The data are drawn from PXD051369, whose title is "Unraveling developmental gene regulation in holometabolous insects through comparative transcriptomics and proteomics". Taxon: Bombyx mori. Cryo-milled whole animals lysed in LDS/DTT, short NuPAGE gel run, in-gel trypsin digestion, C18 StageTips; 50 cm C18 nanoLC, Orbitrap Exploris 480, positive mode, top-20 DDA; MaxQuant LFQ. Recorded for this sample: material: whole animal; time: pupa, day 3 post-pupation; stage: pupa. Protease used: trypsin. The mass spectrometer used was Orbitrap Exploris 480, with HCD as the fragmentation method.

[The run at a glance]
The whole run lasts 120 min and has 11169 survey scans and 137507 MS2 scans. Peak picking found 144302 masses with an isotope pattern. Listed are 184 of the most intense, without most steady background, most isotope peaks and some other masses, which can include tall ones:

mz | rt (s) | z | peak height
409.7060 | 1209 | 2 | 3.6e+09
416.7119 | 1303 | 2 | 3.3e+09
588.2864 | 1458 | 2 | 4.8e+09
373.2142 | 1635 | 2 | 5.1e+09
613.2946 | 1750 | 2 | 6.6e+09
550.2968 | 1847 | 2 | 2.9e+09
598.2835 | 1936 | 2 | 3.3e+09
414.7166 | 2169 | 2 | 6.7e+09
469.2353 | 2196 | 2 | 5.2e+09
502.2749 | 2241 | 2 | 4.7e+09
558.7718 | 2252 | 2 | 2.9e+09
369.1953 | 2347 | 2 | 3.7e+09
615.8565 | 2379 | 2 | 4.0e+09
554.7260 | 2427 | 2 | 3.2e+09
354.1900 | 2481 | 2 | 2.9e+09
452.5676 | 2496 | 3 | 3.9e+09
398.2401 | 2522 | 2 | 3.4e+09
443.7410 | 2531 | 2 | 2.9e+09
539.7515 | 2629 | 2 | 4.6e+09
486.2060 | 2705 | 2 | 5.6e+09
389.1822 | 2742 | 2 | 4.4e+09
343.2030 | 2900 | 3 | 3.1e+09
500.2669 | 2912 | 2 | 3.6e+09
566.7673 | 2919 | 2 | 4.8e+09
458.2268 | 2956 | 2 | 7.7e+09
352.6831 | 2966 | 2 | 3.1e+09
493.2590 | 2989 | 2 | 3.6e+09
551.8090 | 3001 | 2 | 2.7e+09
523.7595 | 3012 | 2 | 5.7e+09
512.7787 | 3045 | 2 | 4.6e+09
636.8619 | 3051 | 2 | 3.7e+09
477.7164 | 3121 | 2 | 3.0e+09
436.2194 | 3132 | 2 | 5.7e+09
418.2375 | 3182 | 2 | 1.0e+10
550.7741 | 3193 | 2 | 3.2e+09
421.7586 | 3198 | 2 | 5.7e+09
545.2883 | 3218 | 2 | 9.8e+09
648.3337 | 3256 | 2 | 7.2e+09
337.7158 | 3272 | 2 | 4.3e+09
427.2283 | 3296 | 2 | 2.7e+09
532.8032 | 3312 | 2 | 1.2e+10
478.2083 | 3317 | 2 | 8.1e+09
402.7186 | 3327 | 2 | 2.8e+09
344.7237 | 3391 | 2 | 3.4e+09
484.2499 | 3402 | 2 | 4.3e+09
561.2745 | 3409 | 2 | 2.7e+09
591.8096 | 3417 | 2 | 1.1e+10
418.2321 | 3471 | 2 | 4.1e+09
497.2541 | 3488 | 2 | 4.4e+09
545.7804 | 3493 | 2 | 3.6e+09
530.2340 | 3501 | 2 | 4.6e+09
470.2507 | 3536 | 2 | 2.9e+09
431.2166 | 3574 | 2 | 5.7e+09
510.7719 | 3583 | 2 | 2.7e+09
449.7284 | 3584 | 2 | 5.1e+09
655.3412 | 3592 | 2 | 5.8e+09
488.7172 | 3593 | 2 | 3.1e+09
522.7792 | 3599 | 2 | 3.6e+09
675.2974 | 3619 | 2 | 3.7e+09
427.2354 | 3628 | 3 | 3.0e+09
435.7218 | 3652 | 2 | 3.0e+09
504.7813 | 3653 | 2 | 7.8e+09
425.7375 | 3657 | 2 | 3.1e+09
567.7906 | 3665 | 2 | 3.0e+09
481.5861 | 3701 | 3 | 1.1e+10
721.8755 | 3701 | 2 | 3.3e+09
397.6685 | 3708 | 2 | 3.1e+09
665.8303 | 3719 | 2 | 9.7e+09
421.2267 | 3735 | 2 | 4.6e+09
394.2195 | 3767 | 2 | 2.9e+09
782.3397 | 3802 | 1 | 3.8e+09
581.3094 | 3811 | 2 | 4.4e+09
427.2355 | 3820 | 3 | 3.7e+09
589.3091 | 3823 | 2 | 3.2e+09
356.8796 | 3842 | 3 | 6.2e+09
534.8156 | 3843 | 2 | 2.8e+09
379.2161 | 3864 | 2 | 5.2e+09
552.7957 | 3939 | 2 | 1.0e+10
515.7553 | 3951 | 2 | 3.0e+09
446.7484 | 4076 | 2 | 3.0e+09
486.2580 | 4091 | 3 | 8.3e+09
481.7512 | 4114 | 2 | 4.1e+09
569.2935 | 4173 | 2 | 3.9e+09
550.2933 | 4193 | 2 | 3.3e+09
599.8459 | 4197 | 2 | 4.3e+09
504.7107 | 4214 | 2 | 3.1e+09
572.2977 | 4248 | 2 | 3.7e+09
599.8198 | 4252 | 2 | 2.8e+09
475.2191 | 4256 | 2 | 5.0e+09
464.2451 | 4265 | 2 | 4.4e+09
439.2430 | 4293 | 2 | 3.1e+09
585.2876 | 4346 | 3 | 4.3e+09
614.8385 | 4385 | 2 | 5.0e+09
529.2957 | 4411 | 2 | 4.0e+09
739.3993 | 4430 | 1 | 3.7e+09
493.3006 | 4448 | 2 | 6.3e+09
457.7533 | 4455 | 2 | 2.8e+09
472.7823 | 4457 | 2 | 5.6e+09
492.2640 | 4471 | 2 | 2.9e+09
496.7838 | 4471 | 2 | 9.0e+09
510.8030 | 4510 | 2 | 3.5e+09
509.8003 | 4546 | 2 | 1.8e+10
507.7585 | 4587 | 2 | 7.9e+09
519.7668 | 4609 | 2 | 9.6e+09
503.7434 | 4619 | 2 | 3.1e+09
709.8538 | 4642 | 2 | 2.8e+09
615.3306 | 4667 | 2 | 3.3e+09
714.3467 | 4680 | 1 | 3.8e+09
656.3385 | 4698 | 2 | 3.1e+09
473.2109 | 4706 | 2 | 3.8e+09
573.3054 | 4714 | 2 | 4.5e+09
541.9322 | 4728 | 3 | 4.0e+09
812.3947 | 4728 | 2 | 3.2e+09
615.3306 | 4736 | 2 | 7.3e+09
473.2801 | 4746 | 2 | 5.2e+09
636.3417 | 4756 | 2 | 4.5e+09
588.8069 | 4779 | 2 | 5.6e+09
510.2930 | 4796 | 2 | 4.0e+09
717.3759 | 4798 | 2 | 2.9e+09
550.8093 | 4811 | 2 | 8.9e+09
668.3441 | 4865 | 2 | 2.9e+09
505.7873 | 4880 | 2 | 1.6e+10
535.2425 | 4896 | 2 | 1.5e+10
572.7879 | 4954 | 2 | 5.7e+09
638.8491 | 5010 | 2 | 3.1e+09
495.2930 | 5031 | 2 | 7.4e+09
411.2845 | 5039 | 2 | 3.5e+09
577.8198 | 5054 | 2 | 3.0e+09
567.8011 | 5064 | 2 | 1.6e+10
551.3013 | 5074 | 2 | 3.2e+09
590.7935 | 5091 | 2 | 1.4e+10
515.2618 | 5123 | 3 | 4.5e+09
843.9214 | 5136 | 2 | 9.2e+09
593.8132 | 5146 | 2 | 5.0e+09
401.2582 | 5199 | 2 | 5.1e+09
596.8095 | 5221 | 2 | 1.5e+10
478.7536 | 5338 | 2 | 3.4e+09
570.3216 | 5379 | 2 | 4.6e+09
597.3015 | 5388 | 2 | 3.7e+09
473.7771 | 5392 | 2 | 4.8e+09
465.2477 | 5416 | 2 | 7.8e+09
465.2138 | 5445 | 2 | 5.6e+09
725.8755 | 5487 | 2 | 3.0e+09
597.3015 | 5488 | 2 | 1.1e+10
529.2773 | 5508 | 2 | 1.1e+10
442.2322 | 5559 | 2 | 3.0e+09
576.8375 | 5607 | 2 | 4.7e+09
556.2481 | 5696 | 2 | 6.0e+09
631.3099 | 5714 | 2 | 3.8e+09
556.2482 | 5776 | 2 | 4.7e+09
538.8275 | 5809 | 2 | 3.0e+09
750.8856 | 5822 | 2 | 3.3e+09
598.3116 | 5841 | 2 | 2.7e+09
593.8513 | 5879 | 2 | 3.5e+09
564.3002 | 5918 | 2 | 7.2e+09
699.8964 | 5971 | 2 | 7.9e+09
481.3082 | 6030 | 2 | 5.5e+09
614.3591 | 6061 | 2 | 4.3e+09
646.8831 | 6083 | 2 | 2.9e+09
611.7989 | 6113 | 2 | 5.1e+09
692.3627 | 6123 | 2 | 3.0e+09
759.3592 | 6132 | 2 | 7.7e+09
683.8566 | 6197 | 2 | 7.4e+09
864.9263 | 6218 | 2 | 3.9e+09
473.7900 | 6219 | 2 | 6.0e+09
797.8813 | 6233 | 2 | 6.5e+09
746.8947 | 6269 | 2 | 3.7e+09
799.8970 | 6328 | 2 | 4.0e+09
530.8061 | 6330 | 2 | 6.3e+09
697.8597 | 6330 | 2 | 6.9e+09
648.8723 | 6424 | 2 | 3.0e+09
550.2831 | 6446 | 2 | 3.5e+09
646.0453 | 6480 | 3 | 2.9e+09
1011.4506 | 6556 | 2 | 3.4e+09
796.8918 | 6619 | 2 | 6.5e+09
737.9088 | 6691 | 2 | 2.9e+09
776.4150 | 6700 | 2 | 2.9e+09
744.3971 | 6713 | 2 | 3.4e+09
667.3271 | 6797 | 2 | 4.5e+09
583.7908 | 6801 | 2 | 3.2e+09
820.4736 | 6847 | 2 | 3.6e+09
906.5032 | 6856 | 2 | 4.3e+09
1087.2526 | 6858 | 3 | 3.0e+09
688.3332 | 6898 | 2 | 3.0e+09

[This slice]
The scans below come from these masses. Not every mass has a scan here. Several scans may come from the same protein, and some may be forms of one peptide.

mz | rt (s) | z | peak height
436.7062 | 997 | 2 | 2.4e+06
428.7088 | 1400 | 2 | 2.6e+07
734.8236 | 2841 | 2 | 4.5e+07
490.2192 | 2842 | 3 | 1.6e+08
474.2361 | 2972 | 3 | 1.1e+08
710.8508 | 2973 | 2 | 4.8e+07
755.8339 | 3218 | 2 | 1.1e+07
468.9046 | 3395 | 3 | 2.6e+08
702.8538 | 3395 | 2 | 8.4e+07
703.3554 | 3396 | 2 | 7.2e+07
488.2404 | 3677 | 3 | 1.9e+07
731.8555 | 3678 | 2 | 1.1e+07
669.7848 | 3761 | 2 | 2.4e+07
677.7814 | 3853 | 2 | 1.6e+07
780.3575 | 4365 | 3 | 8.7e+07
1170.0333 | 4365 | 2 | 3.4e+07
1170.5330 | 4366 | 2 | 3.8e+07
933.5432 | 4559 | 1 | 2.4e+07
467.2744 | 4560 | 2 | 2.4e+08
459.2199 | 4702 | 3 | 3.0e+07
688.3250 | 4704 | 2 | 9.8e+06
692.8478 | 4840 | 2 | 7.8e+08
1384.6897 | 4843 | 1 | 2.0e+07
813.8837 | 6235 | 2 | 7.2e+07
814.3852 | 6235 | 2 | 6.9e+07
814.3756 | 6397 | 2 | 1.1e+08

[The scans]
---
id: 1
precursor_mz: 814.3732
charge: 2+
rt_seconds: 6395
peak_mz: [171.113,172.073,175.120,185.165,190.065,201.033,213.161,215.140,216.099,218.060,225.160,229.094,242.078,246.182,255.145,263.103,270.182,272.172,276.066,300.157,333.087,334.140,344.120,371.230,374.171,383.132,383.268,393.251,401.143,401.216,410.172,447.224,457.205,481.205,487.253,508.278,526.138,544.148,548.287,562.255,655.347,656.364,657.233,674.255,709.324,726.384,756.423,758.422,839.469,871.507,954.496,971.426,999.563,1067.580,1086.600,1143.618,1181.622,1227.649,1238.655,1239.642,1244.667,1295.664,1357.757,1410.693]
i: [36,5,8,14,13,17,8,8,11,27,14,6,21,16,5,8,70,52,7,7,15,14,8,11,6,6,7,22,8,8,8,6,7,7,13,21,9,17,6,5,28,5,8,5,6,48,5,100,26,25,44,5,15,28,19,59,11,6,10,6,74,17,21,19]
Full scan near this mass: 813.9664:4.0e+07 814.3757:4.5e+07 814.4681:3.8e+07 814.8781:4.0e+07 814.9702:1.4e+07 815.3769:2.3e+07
Identified fragments: y2 at 246.182 | y3 at 393.251 | y4 at 508.278 | y5 at 655.347 | y6 at 726.384 | y7 at 839.469 | y8 at 954.496 | y9 at 1067.580 | y10 at 1181.622 | y11 at 1238.655 | y12 at 1295.664 | y13 at 1410.693 | b2 at 218.060 | b3 at 333.087 | b7 at 674.255 | b6-NH3 at 544.148 | b7-NH3 at 657.233 | a2 at 190.065 | int. GGN at 229.094 | int. DIA at 300.157 | int. AFD at 334.140 | int. N(+0.98)GGN at 344.120 | int. FDF at 410.172 | int. DIAF at 447.224
Matches:
  GC(+57.02)N(+0.98)GGNLDIAFDFVK	very high, 99%
Source protein: TIN-ag-RP (100144548, A0MA79)

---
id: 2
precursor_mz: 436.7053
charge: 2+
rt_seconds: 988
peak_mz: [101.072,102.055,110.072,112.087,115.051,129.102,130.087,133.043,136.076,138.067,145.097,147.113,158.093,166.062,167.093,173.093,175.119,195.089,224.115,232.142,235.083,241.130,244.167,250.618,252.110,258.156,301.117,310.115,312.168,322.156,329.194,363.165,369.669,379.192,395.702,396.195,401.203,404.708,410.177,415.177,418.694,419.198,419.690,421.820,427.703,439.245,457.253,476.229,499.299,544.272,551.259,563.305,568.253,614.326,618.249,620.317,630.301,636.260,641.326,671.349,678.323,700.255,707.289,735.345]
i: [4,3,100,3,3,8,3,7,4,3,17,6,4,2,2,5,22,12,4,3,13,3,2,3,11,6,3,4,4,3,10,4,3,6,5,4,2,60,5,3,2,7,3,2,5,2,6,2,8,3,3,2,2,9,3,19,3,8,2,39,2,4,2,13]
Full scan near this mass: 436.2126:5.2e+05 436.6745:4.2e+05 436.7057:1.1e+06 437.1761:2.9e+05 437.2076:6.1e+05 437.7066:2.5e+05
Identified fragments: y1 at 175.119 | y2 at 322.156 | y4 at 563.305 | y5 at 678.323 | y6 at 735.345 | b2 at 195.089 | b3 at 310.115 | b5 at 551.259 | y1-NH3 at 158.093 | y2-CH4SO at 258.156 | y4-CH4SO at 499.299 | y5-CH4SO at 614.326 | y6-CH4SO at 671.349 | a2 at 167.093 | parent-CH4SO++ at 404.708 | parent-H2O++ at 427.703 | int. GDQ at 301.117 | immonium Q at 101.072 | immonium H at 110.072 | immonium R-NH3 at 112.087
Matches:
  HGDQLM(+15.99)R	very high, 99%
Source protein: TIN-ag-RP (100144548, A0MA79)

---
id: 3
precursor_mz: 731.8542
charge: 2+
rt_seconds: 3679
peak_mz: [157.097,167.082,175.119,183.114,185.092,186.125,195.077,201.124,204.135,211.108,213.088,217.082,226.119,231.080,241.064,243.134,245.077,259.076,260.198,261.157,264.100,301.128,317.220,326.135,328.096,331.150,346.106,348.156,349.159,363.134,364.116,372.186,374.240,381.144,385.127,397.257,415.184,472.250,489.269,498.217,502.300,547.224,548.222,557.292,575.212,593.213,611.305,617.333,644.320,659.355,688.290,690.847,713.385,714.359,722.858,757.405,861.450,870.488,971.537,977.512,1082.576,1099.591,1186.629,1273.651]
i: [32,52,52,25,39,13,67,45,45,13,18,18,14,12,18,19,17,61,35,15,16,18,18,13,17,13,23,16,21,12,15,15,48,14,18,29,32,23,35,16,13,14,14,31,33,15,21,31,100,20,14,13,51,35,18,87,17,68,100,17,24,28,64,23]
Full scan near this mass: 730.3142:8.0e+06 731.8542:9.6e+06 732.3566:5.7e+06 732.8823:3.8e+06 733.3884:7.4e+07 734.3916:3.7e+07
Identified fragments: y2 at 260.198 | y3 at 397.257 | y4 at 557.292 | y5 at 644.320 | y6 at 757.405 | y7 at 870.488 | y8 at 971.537 | y9 at 1099.591 | y10 at 1186.629 | y11 at 1273.651 | b3 at 364.116 | y9-NH3 at 1082.576 | b2-CH4SO at 213.088 | b2-H2O at 259.076 | b3-H2O at 346.106 | b5-H2O at 575.212 | parent-H2O++ at 722.858 | int. LS-H2O at 183.114 | int. LS at 201.124 | int. SC(+57.02)H at 385.127 | int. LSC(+57.02)H at 498.217
Matches:
  (+42.01)-M(+15.99)SSQTLLSC(+57.02)HLK	high, 90%
Source protein: TIN-ag-RP (100144548, A0MA79)

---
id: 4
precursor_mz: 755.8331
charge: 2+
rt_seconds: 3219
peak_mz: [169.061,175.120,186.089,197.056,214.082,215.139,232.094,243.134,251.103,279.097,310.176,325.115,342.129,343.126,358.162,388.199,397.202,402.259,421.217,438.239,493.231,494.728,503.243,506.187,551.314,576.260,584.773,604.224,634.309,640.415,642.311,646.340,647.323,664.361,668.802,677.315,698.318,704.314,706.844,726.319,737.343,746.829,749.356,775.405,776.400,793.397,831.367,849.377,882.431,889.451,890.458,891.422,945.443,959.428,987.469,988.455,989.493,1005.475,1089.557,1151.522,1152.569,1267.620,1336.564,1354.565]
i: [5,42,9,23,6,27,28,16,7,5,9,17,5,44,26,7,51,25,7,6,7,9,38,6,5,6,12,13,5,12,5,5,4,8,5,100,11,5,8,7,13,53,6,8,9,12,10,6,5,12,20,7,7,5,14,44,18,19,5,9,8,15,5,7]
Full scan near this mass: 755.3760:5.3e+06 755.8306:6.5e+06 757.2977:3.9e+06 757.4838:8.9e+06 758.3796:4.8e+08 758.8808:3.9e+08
Identified fragments: y1 at 175.120 | y3 at 402.259 | y5 at 664.361 | y6 at 793.397 | y6++ at 397.202 | y8 at 1005.475 | y8++ at 503.243 | y9++ at 584.773 | y11++ at 677.315 | b3 at 343.126 | b4 at 506.187 | y5-H2O at 646.340 | y5-NH3 at 647.323 | y6-H2O++ at 388.199 | y8-H2O at 987.469 | y8-NH3 at 988.455 | y8-NH3++ at 494.728 | y9-NH3 at 1151.522 | y9-NH3++ at 576.260 | y11-NH3++ at 668.802 | b2-H2O at 197.056 | b3-H2O at 325.115 | parent-H2O++ at 746.829 | int. GQ at 186.089 | int. PDE at 342.129 | int. PDEFD at 604.224
Matches:
  (+42.01)-DGQYPDEFDARR	moderate, 75%
Source protein: TIN-ag-RP (100144548, A0MA79), if the peptide is right

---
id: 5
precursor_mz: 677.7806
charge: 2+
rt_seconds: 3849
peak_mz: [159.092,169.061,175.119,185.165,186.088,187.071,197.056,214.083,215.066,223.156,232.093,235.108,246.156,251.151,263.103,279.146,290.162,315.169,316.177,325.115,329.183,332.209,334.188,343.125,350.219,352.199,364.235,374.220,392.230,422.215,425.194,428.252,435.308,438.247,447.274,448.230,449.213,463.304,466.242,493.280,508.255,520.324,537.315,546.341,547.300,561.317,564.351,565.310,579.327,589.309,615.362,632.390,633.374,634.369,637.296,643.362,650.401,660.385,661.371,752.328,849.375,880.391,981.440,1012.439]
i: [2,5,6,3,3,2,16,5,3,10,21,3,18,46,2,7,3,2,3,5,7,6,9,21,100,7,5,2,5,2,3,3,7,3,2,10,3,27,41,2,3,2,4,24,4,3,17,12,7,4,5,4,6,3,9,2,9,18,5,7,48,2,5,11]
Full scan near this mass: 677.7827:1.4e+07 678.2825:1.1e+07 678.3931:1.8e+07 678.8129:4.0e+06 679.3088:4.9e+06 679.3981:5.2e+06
Identified fragments: y1 at 175.119 | y2 at 246.156 | y4 at 508.255 | y5 at 637.296 | y6 at 752.328 | y7 at 849.375 | y7++ at 425.194 | y8 at 1012.439 | b2 at 215.066 | b3 at 343.125 | b2-H2O at 197.056 | b3-H2O at 325.115 | a2 at 187.071
Matches:
  (+42.01)-DGQYPDEFDAR	low, 55%
Source protein: TIN-ag-RP (100144548, A0MA79), if the peptide is right

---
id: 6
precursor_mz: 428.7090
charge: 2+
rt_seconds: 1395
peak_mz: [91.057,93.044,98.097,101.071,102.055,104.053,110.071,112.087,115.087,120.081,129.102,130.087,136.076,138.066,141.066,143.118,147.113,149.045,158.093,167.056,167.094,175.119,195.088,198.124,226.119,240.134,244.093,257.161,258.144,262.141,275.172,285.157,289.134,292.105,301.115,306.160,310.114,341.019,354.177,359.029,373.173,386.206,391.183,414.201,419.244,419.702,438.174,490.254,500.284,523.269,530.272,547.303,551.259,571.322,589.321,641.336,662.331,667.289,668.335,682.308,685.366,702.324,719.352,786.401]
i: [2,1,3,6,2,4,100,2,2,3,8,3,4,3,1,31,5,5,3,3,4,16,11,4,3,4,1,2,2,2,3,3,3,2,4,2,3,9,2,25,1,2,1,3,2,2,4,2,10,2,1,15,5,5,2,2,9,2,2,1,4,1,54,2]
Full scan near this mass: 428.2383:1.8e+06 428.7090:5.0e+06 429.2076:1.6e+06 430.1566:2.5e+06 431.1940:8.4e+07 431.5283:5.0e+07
Against scan 2, this peptide measures about 15.99 Da lighter. The peaks in common include that scan's b2, b3, b5 and y1. Shifted by that mass: that scan's y2 to 306.160, y4 to 547.303, y5 to 662.331, y6 to 719.352.
Identified fragments: y1 at 175.119 | y2 at 306.160 | y3 at 419.244 | y4 at 547.303 | y5 at 662.331 | y6 at 719.352 | b2 at 195.088 | b3 at 310.114 | b4 at 438.174 | b5 at 551.259 | y1-NH3 at 158.093 | y2-NH3 at 289.134 | y4-NH3 at 530.272 | y6-NH3 at 702.324 | b3-H2O at 292.105 | a2 at 167.094 | parent-H2O++ at 419.702 | int. DQ at 244.093 | int. GDQ at 301.115 | int. GDQL at 414.201 | immonium Q at 101.071 | immonium M at 104.053 | immonium H at 110.071 | immonium R-NH3 at 112.087
Matches:
  HGDQLMR	very high, 99%
Source protein: TIN-ag-RP (100144548, A0MA79)

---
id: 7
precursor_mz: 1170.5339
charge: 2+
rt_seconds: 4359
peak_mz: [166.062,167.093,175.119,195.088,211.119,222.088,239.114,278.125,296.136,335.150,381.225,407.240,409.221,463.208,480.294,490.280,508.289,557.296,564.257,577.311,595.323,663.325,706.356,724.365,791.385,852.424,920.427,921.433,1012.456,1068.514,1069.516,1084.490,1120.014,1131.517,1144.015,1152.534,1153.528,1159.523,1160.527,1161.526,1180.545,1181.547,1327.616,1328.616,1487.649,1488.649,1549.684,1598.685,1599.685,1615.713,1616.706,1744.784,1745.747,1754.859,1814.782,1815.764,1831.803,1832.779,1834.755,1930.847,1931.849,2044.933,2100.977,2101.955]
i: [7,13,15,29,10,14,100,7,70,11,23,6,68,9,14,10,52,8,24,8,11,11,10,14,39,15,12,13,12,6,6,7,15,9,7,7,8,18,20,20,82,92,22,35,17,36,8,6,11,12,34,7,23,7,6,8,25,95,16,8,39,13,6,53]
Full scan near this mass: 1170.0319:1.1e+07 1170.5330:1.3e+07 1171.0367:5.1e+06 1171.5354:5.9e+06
Identified fragments: y1 at 175.119 | y2 at 335.150 | y3 at 463.208 | y4 at 564.257 | y5 at 663.325 | y7 at 791.385 | y8 at 920.427 | y10 at 1180.545 | y11 at 1327.616 | y12 at 1487.649 | y13 at 1615.713 | y16 at 1930.847 | b2 at 239.114 | b3 at 296.136 | b4 at 409.221 | b5 at 508.289 | b6 at 595.323 | b7 at 724.365 | b8 at 852.424 | b9 at 1012.456 | b10 at 1159.523 | y13-NH3 at 1598.685 | b3-H2O at 278.125 | b5-H2O at 490.280 | b6-H2O at 577.311 | b7-H2O at 706.356 | a2 at 211.119 | a4 at 381.225 | a5 at 480.294 | parent-NH3++ at 1161.526 | int. HG-CO at 167.093 | int. HG at 195.088 | int. HGLV at 407.240 | y8 iso1 at 921.433 | b10 iso1 at 1160.527 | y10 iso1 at 1181.547 | y11 iso1 at 1328.616 | y12 iso1 at 1488.649 | y13-NH3 iso1 at 1599.685 | y13 iso1 at 1616.706 | y16 iso1 at 1931.849
Matches:
  THGLVSEQC(+57.02)FPYEGAVTQC(+57.02)R isolated at M+1	very high, 99%
Source protein: TIN-ag-RP (100144548, A0MA79)

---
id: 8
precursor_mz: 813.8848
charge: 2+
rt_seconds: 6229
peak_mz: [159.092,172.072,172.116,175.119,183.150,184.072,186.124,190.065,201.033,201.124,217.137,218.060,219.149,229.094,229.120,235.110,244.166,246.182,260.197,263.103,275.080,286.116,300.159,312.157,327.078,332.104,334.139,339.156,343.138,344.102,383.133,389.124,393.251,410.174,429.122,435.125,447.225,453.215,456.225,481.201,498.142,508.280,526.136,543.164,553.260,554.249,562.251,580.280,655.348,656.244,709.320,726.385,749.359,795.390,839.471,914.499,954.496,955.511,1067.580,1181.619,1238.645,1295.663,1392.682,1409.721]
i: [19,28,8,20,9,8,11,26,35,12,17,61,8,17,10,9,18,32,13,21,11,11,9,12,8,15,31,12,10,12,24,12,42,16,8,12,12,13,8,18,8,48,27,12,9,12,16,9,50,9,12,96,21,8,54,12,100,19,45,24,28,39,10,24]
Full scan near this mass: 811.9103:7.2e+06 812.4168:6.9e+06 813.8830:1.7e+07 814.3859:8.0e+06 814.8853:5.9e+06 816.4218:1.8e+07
Compared with scan 1, this peptide measures about 0.98 Da lighter. Shared peaks include scan 1's y5, y6, y7, y8, y9, y10, y11 and y12. Moved by the same mass: that scan's b3 to 332.104, y13 to 1409.721.
Identified fragments: y2 at 246.182 | y3 at 393.251 | y4 at 508.280 | y5 at 655.348 | y6 at 726.385 | y7 at 839.471 | y8 at 954.496 | y9 at 1067.580 | y10 at 1181.619 | y11 at 1238.645 | y12 at 1295.663 | y13 at 1409.721 | b2 at 218.060 | b3 at 332.104 | b4 at 389.124 | y13-NH3 at 1392.682 | b5-NH3 at 429.122 | b6-NH3 at 543.164 | b7-NH3 at 656.244 | a2 at 190.065 | int. NG at 172.072 | int. LD-CO at 201.124 | int. NGG at 229.094 | int. LD at 229.120 | int. FD-CO at 235.110 | int. FD at 263.103 | int. C(+57.02)N at 275.080 | int. AFD at 334.139 | int. NGGN at 343.138 | int. FDF at 410.174 | int. DIAF at 447.225
Matches:
  GC(+57.02)NGGNLDIAFDFVK	very high, 99%
Source protein: TIN-ag-RP (100144548, A0MA79)

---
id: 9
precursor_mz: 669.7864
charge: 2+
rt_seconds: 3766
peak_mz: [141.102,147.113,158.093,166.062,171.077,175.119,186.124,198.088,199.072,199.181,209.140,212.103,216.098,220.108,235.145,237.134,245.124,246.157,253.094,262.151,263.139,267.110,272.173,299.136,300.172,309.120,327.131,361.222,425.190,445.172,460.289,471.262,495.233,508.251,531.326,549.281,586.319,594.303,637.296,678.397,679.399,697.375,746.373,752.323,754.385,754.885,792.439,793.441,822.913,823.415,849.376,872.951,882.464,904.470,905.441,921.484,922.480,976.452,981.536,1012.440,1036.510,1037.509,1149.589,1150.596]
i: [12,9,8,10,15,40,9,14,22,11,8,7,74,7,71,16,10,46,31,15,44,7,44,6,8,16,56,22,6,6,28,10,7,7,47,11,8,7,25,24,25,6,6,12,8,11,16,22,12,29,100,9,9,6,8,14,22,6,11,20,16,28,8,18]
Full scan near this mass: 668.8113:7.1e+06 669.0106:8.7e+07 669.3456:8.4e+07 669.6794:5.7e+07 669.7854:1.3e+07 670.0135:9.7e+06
Identified fragments: y1 at 175.119 | y2 at 246.157 | y4 at 508.251 | y5 at 637.296 | y6 at 752.323 | y7 at 849.376 | y7++ at 425.190 | y8 at 1012.440 | b2 at 199.072 | b3 at 327.131 | y1-NH3 at 158.093 | b3-H2O at 309.120 | a2 at 171.077 | a3 at 299.136
Matches:
  (+26.02)-DGQYPDEFDAR	moderate, 80%
Source protein: TIN-ag-RP (100144548, A0MA79), if the peptide is right

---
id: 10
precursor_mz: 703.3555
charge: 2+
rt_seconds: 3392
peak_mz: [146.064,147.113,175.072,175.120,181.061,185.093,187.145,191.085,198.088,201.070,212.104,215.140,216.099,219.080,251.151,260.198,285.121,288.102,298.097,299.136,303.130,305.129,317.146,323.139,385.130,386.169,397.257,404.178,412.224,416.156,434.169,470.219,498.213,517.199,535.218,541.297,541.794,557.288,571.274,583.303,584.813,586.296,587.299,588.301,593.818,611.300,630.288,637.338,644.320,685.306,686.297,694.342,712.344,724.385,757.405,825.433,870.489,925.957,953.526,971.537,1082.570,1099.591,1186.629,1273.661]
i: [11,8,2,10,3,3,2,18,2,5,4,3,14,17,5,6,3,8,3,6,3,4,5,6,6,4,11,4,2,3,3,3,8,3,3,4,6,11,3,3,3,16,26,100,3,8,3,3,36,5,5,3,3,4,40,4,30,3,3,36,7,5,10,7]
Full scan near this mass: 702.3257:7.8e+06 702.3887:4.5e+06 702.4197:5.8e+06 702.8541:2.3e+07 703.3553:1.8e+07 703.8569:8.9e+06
Identified fragments: y1 at 147.113 | y2 at 260.198 | y3 at 397.257 | y4 at 557.288 | y5 at 644.320 | y6 at 757.405 | y7 at 870.489 | y8 at 971.537 | y9 at 1099.591 | y10 at 1186.629 | y10++ at 593.818 | y11 at 1273.661 | y11++ at 637.338 | b2 at 219.080 | b4 at 434.169 | b5 at 535.218 | y8-H2O at 953.526 | y9-NH3 at 1082.570 | y9-H2O++ at 541.297 | y9-NH3++ at 541.794 | y10-H2O++ at 584.813 | b2-H2O at 201.070 | b3-H2O at 288.102 | b6-H2O at 630.288 | a2 at 191.085 | parent-NH3++ at 694.342 | int. SS at 175.072 | int. TL-CO at 187.145 | int. SQ-H2O at 198.088 | int. TL at 215.140 | int. SQ at 216.099 | int. HL at 251.151 | int. SSQ-H2O at 285.121 | int. C(+57.02)H at 298.097 | int. SQT-H2O at 299.136 | int. SSQ at 303.130 | int. SQT at 317.146 | int. SC(+57.02)H at 385.130 | int. SSQT at 404.178 | int. LSC(+57.02)H at 498.213
Matches:
  MSSQTLLSC(+57.02)HLK isolated at M+1	very high, 99%
Source protein: TIN-ag-RP (100144548, A0MA79)

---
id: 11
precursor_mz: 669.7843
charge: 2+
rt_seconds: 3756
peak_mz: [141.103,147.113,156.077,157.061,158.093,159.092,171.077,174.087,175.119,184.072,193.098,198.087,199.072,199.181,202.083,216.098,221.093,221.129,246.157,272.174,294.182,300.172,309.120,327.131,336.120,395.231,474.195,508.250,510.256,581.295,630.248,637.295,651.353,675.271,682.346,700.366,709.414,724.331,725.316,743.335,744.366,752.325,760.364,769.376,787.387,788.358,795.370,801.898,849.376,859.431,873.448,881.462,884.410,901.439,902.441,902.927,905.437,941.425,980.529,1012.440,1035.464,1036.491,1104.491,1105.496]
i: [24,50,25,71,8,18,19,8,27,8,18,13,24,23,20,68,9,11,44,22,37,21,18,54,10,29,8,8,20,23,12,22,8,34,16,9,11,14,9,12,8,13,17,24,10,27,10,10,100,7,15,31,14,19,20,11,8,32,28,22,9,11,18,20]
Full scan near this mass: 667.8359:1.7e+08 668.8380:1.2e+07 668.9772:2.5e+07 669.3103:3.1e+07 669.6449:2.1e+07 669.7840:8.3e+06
Identified fragments: y1 at 175.119 | y2 at 246.157 | y4 at 508.250 | y5 at 637.295 | y6 at 752.325 | y7 at 849.376 | y8 at 1012.440 | b2 at 199.072 | b3 at 327.131 | y1-NH3 at 158.093 | b3-H2O at 309.120 | a2 at 171.077
Matches:
  (+26.02)-DGQYPDEFDAR	moderate, 80%
Source protein: TIN-ag-RP (100144548, A0MA79), if the peptide is right

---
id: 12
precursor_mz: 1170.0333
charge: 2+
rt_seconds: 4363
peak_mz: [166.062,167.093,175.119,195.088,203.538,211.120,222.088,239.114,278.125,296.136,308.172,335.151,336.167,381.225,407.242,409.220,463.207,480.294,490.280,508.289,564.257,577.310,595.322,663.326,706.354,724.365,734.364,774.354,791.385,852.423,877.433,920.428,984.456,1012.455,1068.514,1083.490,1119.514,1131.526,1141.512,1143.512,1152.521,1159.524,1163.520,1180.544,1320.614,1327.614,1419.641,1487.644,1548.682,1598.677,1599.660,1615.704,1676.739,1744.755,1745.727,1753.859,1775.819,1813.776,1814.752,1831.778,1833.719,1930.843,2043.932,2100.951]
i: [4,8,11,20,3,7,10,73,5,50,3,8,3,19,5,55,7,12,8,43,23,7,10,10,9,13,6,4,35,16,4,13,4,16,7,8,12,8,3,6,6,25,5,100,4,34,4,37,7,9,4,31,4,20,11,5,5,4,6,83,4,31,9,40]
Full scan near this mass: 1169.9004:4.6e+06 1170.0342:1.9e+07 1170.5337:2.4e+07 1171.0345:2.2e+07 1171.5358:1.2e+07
Identified fragments: y1 at 175.119 | y2 at 335.151 | y3 at 463.207 | y4 at 564.257 | y5 at 663.326 | y6 at 734.364 | y7 at 791.385 | y8 at 920.428 | y9 at 1083.490 | y10 at 1180.544 | y11 at 1327.614 | y12 at 1487.644 | y13 at 1615.704 | y14 at 1744.755 | y15 at 1831.778 | y16 at 1930.843 | y17 at 2043.932 | y18 at 2100.951 | y19++ at 1119.514 | b2 at 239.114 | b3 at 296.136 | b4 at 409.220 | b5 at 508.289 | b6 at 595.322 | b7 at 724.365 | b8 at 852.423 | b9 at 1012.455 | b10 at 1159.524 | b12 at 1419.641 | b13 at 1548.682 | b15 at 1676.739 | b16 at 1775.819 | y7-NH3 at 774.354 | y10-NH3 at 1163.520 | y13-NH3 at 1598.677 | y15-H2O at 1813.776 | y15-NH3 at 1814.752 | b3-H2O at 278.125 | b5-H2O at 490.280 | b6-H2O at 577.310 | b7-H2O at 706.354 | b10-H2O at 1141.512 | a2 at 211.120 | a4 at 381.225 | a5 at 480.294 | a9 at 984.456 | a10 at 1131.526 | int. HG-CO at 167.093 | int. HG at 195.088 | int. HGL at 308.172 | int. HGLV at 407.242
Matches:
  THGLVSEQC(+57.02)FPYEGAVTQC(+57.02)R	very high, 99%
Source protein: TIN-ag-RP (100144548, A0MA79)

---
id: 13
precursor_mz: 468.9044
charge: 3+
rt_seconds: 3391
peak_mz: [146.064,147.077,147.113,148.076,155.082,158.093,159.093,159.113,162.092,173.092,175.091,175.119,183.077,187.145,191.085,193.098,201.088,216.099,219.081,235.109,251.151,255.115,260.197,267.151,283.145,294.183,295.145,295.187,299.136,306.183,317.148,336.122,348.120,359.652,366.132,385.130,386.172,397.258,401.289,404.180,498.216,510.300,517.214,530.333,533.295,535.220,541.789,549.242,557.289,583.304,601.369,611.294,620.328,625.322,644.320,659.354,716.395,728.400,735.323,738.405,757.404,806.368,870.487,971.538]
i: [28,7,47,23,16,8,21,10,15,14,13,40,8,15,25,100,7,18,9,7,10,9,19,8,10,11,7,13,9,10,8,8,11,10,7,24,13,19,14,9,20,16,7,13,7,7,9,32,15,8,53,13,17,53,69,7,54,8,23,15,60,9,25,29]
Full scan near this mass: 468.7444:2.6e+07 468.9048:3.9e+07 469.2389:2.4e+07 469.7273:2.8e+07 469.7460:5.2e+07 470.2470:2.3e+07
Compared with scan 3, the neutral mass is about 58.00 Da lighter. Recurring here: scan 3's y2, y3, y4, y5, y6, y7 and y8.
Identified fragments: y1 at 147.113 | y2 at 260.197 | y3 at 397.258 | y4 at 557.289 | y5 at 644.320 | y6 at 757.404 | y7 at 870.487 | y8 at 971.538 | b2 at 219.081 | b5 at 535.220 | y9-NH3++ at 541.789 | b5-H2O at 517.214 | a2 at 191.085 | int. SQT-H2O at 299.136 | int. SQT at 317.148 | int. SC(+57.02)H at 385.130 | int. SSQT at 404.180 | int. LSC(+57.02)H at 498.216
Matches:
  MSSQTLLSC(+57.02)HLK	very high, 99%
Source protein: TIN-ag-RP (100144548, A0MA79)

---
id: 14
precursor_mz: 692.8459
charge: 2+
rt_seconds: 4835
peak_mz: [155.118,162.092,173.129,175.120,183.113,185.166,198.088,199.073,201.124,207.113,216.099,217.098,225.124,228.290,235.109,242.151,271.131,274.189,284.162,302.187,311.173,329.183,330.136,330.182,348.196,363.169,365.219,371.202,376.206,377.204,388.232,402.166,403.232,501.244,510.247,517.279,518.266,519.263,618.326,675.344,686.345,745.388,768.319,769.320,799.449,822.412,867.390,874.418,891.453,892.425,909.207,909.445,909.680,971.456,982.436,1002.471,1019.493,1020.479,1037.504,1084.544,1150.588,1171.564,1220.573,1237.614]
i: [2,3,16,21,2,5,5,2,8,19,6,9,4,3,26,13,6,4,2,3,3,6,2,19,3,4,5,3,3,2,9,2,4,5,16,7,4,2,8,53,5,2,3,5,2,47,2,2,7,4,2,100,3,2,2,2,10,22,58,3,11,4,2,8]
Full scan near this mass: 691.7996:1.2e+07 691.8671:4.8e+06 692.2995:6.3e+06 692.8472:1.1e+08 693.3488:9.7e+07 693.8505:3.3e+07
Identified fragments: y1 at 175.120 | y2 at 274.189 | y3 at 388.232 | y4 at 517.279 | y5 at 618.326 | y6 at 675.344 | y7 at 822.412 | y8 at 909.445 | y9 at 1037.504 | y10 at 1150.588 | y11 at 1237.614 | b2 at 235.109 | b3 at 348.196 | y3-NH3 at 371.202 | y8-NH3 at 892.425 | y9-H2O at 1019.493 | y9-NH3 at 1020.479 | y9-H2O++ at 510.247 | b2-H2O at 217.098 | b3-H2O at 330.182 | a2 at 207.113 | int. SI-CO at 173.129 | int. SI-H2O at 183.113 | int. QS-H2O at 198.088 | int. SI at 201.124 | int. QS at 216.099 | int. IQ at 242.151 | int. SIQ-H2O at 311.173 | int. SIQ at 329.183 | int. QSF at 363.169 | int. GTEN at 402.166
Matches:
  FSIQSFGTENVR	very high, 99%
Source protein: TIN-ag-RP (100144548, A0MA79)

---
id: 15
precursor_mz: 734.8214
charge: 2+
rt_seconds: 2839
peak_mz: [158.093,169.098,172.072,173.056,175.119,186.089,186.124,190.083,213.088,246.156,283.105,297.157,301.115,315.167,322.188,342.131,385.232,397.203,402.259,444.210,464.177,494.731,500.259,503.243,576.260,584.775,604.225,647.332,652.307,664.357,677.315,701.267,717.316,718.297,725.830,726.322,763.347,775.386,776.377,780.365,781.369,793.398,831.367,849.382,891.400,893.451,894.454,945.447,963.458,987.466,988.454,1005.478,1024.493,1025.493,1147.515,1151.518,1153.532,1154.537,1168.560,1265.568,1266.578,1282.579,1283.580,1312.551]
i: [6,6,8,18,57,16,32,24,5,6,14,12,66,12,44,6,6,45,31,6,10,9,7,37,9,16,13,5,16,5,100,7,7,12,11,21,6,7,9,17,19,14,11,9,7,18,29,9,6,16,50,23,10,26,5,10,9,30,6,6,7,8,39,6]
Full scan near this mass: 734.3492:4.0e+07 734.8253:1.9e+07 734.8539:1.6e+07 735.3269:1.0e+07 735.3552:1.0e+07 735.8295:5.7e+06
Identified fragments: y1 at 175.119 | y3 at 402.259 | y5 at 664.357 | y6 at 793.398 | y6++ at 397.203 | y8 at 1005.478 | y8++ at 503.243 | y9++ at 584.775 | y11++ at 677.315 | b2 at 173.056 | b3 at 301.115 | b4 at 464.177 | y1-NH3 at 158.093 | y3-NH3 at 385.232 | y4-NH3 at 500.259 | y5-NH3 at 647.332 | y6-H2O at 775.386 | y6-NH3 at 776.377 | y7-NH3 at 891.400 | y8-H2O at 987.466 | y8-NH3 at 988.454 | y8-NH3++ at 494.731 | y9-NH3 at 1151.518 | y9-NH3++ at 576.260 | b3-H2O at 283.105 | parent-H2O++ at 725.830 | parent-NH3++ at 726.322 | int. GQ at 186.089 | int. PD at 213.088 | int. PDE at 342.131 | int. PDEFD at 604.225
Matches:
  DGQYPDEFDARR	high, 90%
Source protein: TIN-ag-RP (100144548, A0MA79)
Probably co-isolated: GKEEMLQSQDFR (2+, m/z 734.35): b2 at 186.124 | b3 at 315.167 | y2 at 322.188 | b4 at 444.210 | y5 at 652.307 | y6 at 780.365 | y7 at 893.451 | y8 at 1024.493 | y9 at 1153.532 | y10 at 1282.579

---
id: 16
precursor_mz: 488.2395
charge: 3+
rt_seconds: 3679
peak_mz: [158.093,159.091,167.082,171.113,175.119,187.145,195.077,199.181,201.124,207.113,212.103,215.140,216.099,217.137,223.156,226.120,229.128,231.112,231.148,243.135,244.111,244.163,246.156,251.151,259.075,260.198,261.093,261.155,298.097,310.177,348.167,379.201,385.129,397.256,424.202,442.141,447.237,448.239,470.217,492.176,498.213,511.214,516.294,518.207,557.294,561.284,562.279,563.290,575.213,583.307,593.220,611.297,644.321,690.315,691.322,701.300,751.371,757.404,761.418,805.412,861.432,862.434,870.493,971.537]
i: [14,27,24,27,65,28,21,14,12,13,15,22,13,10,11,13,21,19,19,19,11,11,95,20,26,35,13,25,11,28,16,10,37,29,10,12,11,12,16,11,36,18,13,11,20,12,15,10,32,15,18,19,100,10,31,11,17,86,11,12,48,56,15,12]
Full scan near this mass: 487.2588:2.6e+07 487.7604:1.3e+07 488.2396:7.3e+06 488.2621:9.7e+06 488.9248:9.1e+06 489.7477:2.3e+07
The same neutral mass as scan 3, at another charge and at about the same time. Recurring here: that scan's y2, y3, y5, y6, y7 and y8.
Identified fragments: y2 at 260.198 | y3 at 397.256 | y5 at 644.321 | y6 at 757.404 | y7 at 870.493 | y8 at 971.537 | b4 at 492.176 | b5 at 593.220 | b2-H2O at 259.075 | b5-H2O at 575.213 | int. SC(+57.02)H at 385.129 | int. LSC(+57.02)H at 498.213
Matches:
  (+42.01)-M(+15.99)SSQTLLSC(+57.02)HLK	high, 85%
Source protein: TIN-ag-RP (100144548, A0MA79)

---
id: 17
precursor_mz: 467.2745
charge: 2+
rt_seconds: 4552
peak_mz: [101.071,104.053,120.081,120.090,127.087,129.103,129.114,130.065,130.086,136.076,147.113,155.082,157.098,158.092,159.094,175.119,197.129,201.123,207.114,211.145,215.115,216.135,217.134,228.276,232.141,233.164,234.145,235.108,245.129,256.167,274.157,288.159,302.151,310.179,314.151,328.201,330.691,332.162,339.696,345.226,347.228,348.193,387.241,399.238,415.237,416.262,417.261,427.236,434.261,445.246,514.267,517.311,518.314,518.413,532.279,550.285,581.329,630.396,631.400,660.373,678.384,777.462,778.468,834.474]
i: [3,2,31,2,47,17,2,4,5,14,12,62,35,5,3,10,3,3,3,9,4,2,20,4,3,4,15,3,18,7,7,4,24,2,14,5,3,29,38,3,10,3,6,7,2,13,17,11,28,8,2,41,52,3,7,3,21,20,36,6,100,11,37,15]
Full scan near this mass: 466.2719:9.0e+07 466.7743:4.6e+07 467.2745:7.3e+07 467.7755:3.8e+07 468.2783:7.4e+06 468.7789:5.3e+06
Identified fragments: y1 at 147.113 | y2 at 234.145 | y3 at 347.228 | y4 at 434.261 | y5 at 581.329 | y6 at 678.384 | y6++ at 339.696 | y7 at 777.462 | y8 at 834.474 | b2 at 157.098 | b3 at 256.167 | y1-NH3 at 130.086 | y2-H2O at 216.135 | y6-H2O at 660.373 | y6-H2O++ at 330.691 | a2 at 129.103 | int. SIS at 288.159 | int. PFS-H2O at 314.151 | int. PFS at 332.162 | int. FSI at 348.193 | int. PFSI at 445.246 | int. PFSIS at 532.279 | immonium F at 120.081
Matches:
  VGVPFSISK	very high, 99%
Source protein: TIN-ag-RP (100144548, A0MA79)
Probably co-isolated: GPFITALGR (2+, m/z 466.27): b2 at 155.082 | y1 at 175.119 | y2 at 232.141 | b3 at 302.151 | y3 at 345.226 | b4 at 415.237 | y4 at 416.262 | y5 at 517.311 | y6 at 630.396

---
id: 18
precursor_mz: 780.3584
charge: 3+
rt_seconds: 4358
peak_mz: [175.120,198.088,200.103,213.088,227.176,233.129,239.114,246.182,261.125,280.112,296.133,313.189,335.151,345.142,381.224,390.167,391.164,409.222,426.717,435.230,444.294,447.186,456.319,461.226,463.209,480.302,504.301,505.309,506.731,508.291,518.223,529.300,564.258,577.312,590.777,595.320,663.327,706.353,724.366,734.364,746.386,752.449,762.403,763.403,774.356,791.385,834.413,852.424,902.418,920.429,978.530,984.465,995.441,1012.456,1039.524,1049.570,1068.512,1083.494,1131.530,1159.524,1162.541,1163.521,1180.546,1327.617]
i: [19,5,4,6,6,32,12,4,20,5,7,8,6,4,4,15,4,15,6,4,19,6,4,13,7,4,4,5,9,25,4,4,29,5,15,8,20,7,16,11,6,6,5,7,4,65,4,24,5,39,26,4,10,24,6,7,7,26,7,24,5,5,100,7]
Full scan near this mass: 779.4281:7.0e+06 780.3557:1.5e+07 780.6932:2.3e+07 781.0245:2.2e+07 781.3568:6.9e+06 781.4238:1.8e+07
Same neutral mass as scan 12, at another charge and at about the same time. Recurring here: that scan's y4, y5, y6, y7, y8, y9, y10 and y11.
Identified fragments: y1 at 175.120 | y2 at 335.151 | y3 at 463.209 | y4 at 564.258 | y5 at 663.327 | y6 at 734.364 | y7 at 791.385 | y8 at 920.429 | y9 at 1083.494 | y10 at 1180.546 | y10++ at 590.777 | y11 at 1327.617 | b2 at 239.114 | b3 at 296.133 | b4 at 409.222 | b5 at 508.291 | b6 at 595.320 | b7 at 724.366 | b8 at 852.424 | b8++ at 426.717 | b9 at 1012.456 | b9++ at 506.731 | b10 at 1159.524 | y8-H2O at 902.418 | y10-H2O at 1162.541 | y10-NH3 at 1163.521 | b6-H2O at 577.312 | b7-H2O at 706.353 | b8-H2O at 834.413 | a4 at 381.224 | a9 at 984.465 | a10 at 1131.530 | parent-H2O+++ at 774.356 | int. PY-CO at 233.129 | int. PY at 261.125 | int. SEQ at 345.142 | int. PYE at 390.167 | int. PYEG at 447.186 | int. PYEGA at 518.223
Matches:
  THGLVSEQC(+57.02)FPYEGAVTQC(+57.02)R	very high, 99%
Source protein: TIN-ag-RP (100144548, A0MA79)

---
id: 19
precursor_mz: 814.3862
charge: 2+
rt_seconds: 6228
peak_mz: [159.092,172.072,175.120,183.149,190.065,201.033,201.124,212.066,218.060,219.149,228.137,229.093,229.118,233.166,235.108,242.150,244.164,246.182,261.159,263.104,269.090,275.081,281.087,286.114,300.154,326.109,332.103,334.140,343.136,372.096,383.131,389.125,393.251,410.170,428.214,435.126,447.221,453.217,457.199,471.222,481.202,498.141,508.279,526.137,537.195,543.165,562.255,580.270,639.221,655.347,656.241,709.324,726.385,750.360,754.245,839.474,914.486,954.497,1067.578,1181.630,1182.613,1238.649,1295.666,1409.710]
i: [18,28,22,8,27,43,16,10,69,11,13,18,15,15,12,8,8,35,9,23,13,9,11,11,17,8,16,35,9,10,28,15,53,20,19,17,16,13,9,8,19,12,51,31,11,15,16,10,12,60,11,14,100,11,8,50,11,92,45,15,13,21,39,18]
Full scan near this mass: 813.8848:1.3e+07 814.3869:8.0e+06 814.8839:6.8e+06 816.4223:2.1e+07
Identified fragments: y2 at 246.182 | y3 at 393.251 | y4 at 508.279 | y5 at 655.347 | y6 at 726.385 | y7 at 839.474 | y8 at 954.497 | y9 at 1067.578 | y10 at 1181.630 | y11 at 1238.649 | y12 at 1295.666 | y13 at 1409.710 | b2 at 218.060 | b3 at 332.103 | b4 at 389.125 | b4-NH3 at 372.096 | b6-NH3 at 543.165 | a2 at 190.065 | int. NG at 172.072 | int. LD-CO at 201.124 | int. NL at 228.137 | int. NGG at 229.093 | int. LD at 229.118 | int. FD-CO at 235.108 | int. FD at 263.104 | int. C(+57.02)N at 275.081 | int. DIA at 300.154 | int. AFD at 334.140 | int. NGGN at 343.136 | int. FDF at 410.170
Matches:
  GC(+57.02)NGGNLDIAFDFVK isolated at M+1	very high, 99%
Source protein: TIN-ag-RP (100144548, A0MA79)

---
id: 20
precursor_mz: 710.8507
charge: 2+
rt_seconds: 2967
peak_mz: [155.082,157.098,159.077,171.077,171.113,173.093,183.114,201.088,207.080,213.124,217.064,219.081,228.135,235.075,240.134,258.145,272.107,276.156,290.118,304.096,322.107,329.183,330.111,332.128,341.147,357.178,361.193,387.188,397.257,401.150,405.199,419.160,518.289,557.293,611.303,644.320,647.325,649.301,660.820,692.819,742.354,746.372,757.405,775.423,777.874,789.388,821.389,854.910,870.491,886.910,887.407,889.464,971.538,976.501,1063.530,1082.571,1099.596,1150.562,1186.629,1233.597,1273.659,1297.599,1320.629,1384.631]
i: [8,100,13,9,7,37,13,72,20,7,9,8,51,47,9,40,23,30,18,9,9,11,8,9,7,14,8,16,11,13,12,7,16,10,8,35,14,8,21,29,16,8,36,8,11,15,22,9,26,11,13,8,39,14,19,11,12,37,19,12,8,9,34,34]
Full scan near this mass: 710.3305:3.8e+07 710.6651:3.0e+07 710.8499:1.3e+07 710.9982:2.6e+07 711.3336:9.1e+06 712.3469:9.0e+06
Compared with scan 13, this peptide measures about 16.00 Da heavier. The peaks in common include that scan's y3, y4, y5, y6, y7 and y8. Shifted by that mass: that scan's b2 to 235.075.
Identified fragments: y3 at 397.257 | y4 at 557.293 | y5 at 644.320 | y6 at 757.405 | y7 at 870.491 | y8 at 971.538 | y9 at 1099.596 | y10 at 1186.629 | y11 at 1273.659 | b2 at 235.075 | b3 at 322.107 | y9-NH3 at 1082.571 | b2-CH4SO at 171.077 | b2-H2O at 217.064 | b3-H2O at 304.096 | a2 at 207.080
Matches:
  M(+15.99)SSQTLLSC(+57.02)HLK	very high, 99%
Source protein: TIN-ag-RP (100144548, A0MA79)

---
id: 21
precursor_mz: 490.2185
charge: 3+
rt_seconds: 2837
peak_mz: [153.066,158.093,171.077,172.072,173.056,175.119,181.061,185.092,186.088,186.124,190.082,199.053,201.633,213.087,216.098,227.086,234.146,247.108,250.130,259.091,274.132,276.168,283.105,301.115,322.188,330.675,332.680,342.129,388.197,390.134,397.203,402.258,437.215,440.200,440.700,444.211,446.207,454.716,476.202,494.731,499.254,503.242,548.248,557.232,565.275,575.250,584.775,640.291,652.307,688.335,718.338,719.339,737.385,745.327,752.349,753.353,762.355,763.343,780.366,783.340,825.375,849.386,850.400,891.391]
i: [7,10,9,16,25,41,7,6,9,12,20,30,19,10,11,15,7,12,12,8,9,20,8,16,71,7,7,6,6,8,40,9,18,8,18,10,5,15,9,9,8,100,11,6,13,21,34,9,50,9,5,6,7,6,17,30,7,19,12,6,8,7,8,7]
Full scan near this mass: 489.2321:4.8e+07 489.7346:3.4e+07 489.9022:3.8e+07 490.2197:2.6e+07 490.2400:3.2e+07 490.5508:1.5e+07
The same neutral mass as scan 15, at another charge and at about the same time. Recurring here: scan 15's b2, b3, y1, y3, y6++, y8++ and y9++.
Identified fragments: y1 at 175.119 | y3 at 402.258 | y3++ at 201.633 | y5++ at 332.680 | y6++ at 397.203 | y7++ at 454.716 | y8++ at 503.242 | y9++ at 584.775 | b2 at 173.056 | b3 at 301.115 | y1-NH3 at 158.093 | y6-H2O++ at 388.197 | y7-NH3 at 891.391 | y7-NH3++ at 446.207 | y8-NH3++ at 494.731 | y10-NH3++ at 640.291 | b3-H2O at 283.105 | int. PDE at 342.129
Matches:
  DGQYPDEFDARR	very high, 99%
Source protein: TIN-ag-RP (100144548, A0MA79)
Probably co-isolated: GKEEMLQSQDFR (3+, m/z 489.90): b2 at 186.124 | y2 at 322.188 | y3 at 437.215 | b4 at 444.211 | y4 at 565.275 | b5 at 575.250 | y5 at 652.307 | b6 at 688.335 | y6 at 780.366

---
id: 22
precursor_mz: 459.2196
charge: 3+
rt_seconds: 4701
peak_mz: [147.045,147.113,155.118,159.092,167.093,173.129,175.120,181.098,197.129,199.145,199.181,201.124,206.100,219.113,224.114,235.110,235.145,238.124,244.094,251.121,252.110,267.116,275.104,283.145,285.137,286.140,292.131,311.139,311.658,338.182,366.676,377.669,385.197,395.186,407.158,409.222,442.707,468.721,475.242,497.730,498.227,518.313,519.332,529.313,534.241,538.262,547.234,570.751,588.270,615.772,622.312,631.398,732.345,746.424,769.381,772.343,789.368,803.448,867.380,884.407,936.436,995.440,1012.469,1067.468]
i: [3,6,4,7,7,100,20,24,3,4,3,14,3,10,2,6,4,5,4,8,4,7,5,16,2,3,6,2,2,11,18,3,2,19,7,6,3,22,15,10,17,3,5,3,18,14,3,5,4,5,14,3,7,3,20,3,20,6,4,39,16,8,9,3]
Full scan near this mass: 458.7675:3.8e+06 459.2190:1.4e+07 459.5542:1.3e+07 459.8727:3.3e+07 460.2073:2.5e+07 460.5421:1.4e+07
Identified fragments: y1 at 175.120 | y2 at 338.182 | y3 at 475.242 | y3++ at 238.124 | y4 at 622.312 | y4++ at 311.658 | y5 at 769.381 | y5++ at 385.197 | y6 at 884.407 | y6++ at 442.707 | y7 at 1012.469 | y8++ at 588.270 | b2 at 201.124 | y6-NH3 at 867.380 | y7-NH3 at 995.440 | y7-H2O++ at 497.730 | y7-NH3++ at 498.227 | a2 at 173.129 | int. QD at 244.094 | int. FH at 285.137 | int. YQ at 292.131 | int. YQD at 407.158 | int. DFFH at 547.234
Matches:
  TVYQDFFHYR	very high, 99%
Source protein: TIN-ag-RP (100144548, A0MA79)

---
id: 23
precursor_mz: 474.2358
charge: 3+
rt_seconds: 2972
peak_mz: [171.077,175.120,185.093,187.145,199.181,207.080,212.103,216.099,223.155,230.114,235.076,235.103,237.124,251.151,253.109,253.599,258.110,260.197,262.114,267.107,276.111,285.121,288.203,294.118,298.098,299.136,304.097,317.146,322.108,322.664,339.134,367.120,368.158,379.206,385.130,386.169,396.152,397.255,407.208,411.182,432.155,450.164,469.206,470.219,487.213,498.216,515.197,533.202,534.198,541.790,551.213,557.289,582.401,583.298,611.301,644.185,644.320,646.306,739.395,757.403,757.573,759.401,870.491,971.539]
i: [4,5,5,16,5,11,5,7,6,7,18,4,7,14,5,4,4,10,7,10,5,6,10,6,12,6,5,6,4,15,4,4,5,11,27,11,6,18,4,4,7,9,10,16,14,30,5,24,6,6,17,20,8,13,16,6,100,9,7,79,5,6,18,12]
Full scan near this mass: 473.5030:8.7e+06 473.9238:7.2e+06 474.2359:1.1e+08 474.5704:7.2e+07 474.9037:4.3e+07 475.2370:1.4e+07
Same neutral mass as scan 20, at another charge and at about the same time. Recurring here: scan 20's b2, b3, y3, y4, y5, y6, y7 and y8.
Identified fragments: y2 at 260.197 | y3 at 397.255 | y4 at 557.289 | y5 at 644.320 | y5++ at 322.664 | y6 at 757.403 | y6++ at 379.206 | y7 at 870.491 | y8 at 971.539 | b2 at 235.076 | b3 at 322.108 | b4 at 450.164 | b5 at 551.213 | y6-H2O at 739.395 | y9-NH3++ at 541.790 | b2-CH4SO at 171.077 | b3-CH4SO at 258.110 | b3-H2O at 304.097 | b4-CH4SO at 386.169 | b4-H2O at 432.155 | b5-CH4SO at 487.213 | b5-H2O at 533.202 | a2 at 207.080 | int. QT-H2O at 212.103 | int. SQ at 216.099 | int. HL-CO at 223.155 | int. QT at 230.114 | int. HL at 251.151 | int. C(+57.02)H at 298.098 | int. SQT-H2O at 299.136 | int. SQT at 317.146 | int. SC(+57.02)H-H2O at 367.120 | int. SC(+57.02)H at 385.130 | int. C(+57.02)HL at 411.182 | int. LSC(+57.02)H at 498.216
Matches:
  M(+15.99)SSQTLLSC(+57.02)HLK	very high, 99%
Source protein: TIN-ag-RP (100144548, A0MA79)

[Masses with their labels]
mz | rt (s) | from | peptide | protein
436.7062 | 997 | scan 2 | HGDQLM(+15.99)R | TIN-ag-RP (A0MA79)
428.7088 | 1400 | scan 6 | HGDQLMR | TIN-ag-RP (A0MA79)
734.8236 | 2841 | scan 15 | DGQYPDEFDARR | TIN-ag-RP (A0MA79)
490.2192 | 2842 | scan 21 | DGQYPDEFDARR | TIN-ag-RP (A0MA79)
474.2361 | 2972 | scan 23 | M(+15.99)SSQTLLSC(+57.02)HLK | TIN-ag-RP (A0MA79)
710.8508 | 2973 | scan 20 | M(+15.99)SSQTLLSC(+57.02)HLK | TIN-ag-RP (A0MA79)
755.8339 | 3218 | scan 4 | (+42.01)-DGQYPDEFDARR (uncertain) | TIN-ag-RP (A0MA79), if the peptide is right
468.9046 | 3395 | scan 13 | MSSQTLLSC(+57.02)HLK | TIN-ag-RP (A0MA79)
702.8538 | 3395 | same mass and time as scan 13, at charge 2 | MSSQTLLSC(+57.02)HLK | TIN-ag-RP (A0MA79)
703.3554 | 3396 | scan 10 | MSSQTLLSC(+57.02)HLK isolated at M+1 | TIN-ag-RP (A0MA79)
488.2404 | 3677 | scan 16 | (+42.01)-M(+15.99)SSQTLLSC(+57.02)HLK | TIN-ag-RP (A0MA79)
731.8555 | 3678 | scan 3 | (+42.01)-M(+15.99)SSQTLLSC(+57.02)HLK | TIN-ag-RP (A0MA79)
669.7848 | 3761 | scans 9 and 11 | (+26.02)-DGQYPDEFDAR (uncertain) | TIN-ag-RP (A0MA79), if the peptide is right
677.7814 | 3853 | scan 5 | (+42.01)-DGQYPDEFDAR (uncertain) | TIN-ag-RP (A0MA79), if the peptide is right
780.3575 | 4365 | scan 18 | THGLVSEQC(+57.02)FPYEGAVTQC(+57.02)R | TIN-ag-RP (A0MA79)
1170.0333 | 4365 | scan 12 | THGLVSEQC(+57.02)FPYEGAVTQC(+57.02)R | TIN-ag-RP (A0MA79)
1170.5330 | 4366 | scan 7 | THGLVSEQC(+57.02)FPYEGAVTQC(+57.02)R isolated at M+1 | TIN-ag-RP (A0MA79)
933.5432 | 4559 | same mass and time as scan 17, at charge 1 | VGVPFSISK | TIN-ag-RP (A0MA79)
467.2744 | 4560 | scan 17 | VGVPFSISK | TIN-ag-RP (A0MA79)
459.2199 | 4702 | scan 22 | TVYQDFFHYR | TIN-ag-RP (A0MA79)
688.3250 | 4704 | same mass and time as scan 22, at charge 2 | TVYQDFFHYR | TIN-ag-RP (A0MA79)
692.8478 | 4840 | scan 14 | FSIQSFGTENVR | TIN-ag-RP (A0MA79)
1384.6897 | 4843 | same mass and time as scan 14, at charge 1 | FSIQSFGTENVR | TIN-ag-RP (A0MA79)
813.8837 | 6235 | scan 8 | GC(+57.02)NGGNLDIAFDFVK | TIN-ag-RP (A0MA79)
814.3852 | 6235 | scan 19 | GC(+57.02)NGGNLDIAFDFVK isolated at M+1 | TIN-ag-RP (A0MA79)
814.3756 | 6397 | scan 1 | GC(+57.02)N(+0.98)GGNLDIAFDFVK | TIN-ag-RP (A0MA79)

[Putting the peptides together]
- Scans 1, 2, 3, 6, 7, 8, 10, 12, 13, 14, 15, 16, 17, 18, 19, 20, 21, 22 and 23: 8 peptides of TIN-ag-RP (100144548, A0MA79). These scans cover residues 182-193, 224-247, 251-285, 295-303, 322-331 and 340-346 of its 404 residues. Scans 4, 5, 9 and 11 may belong here too.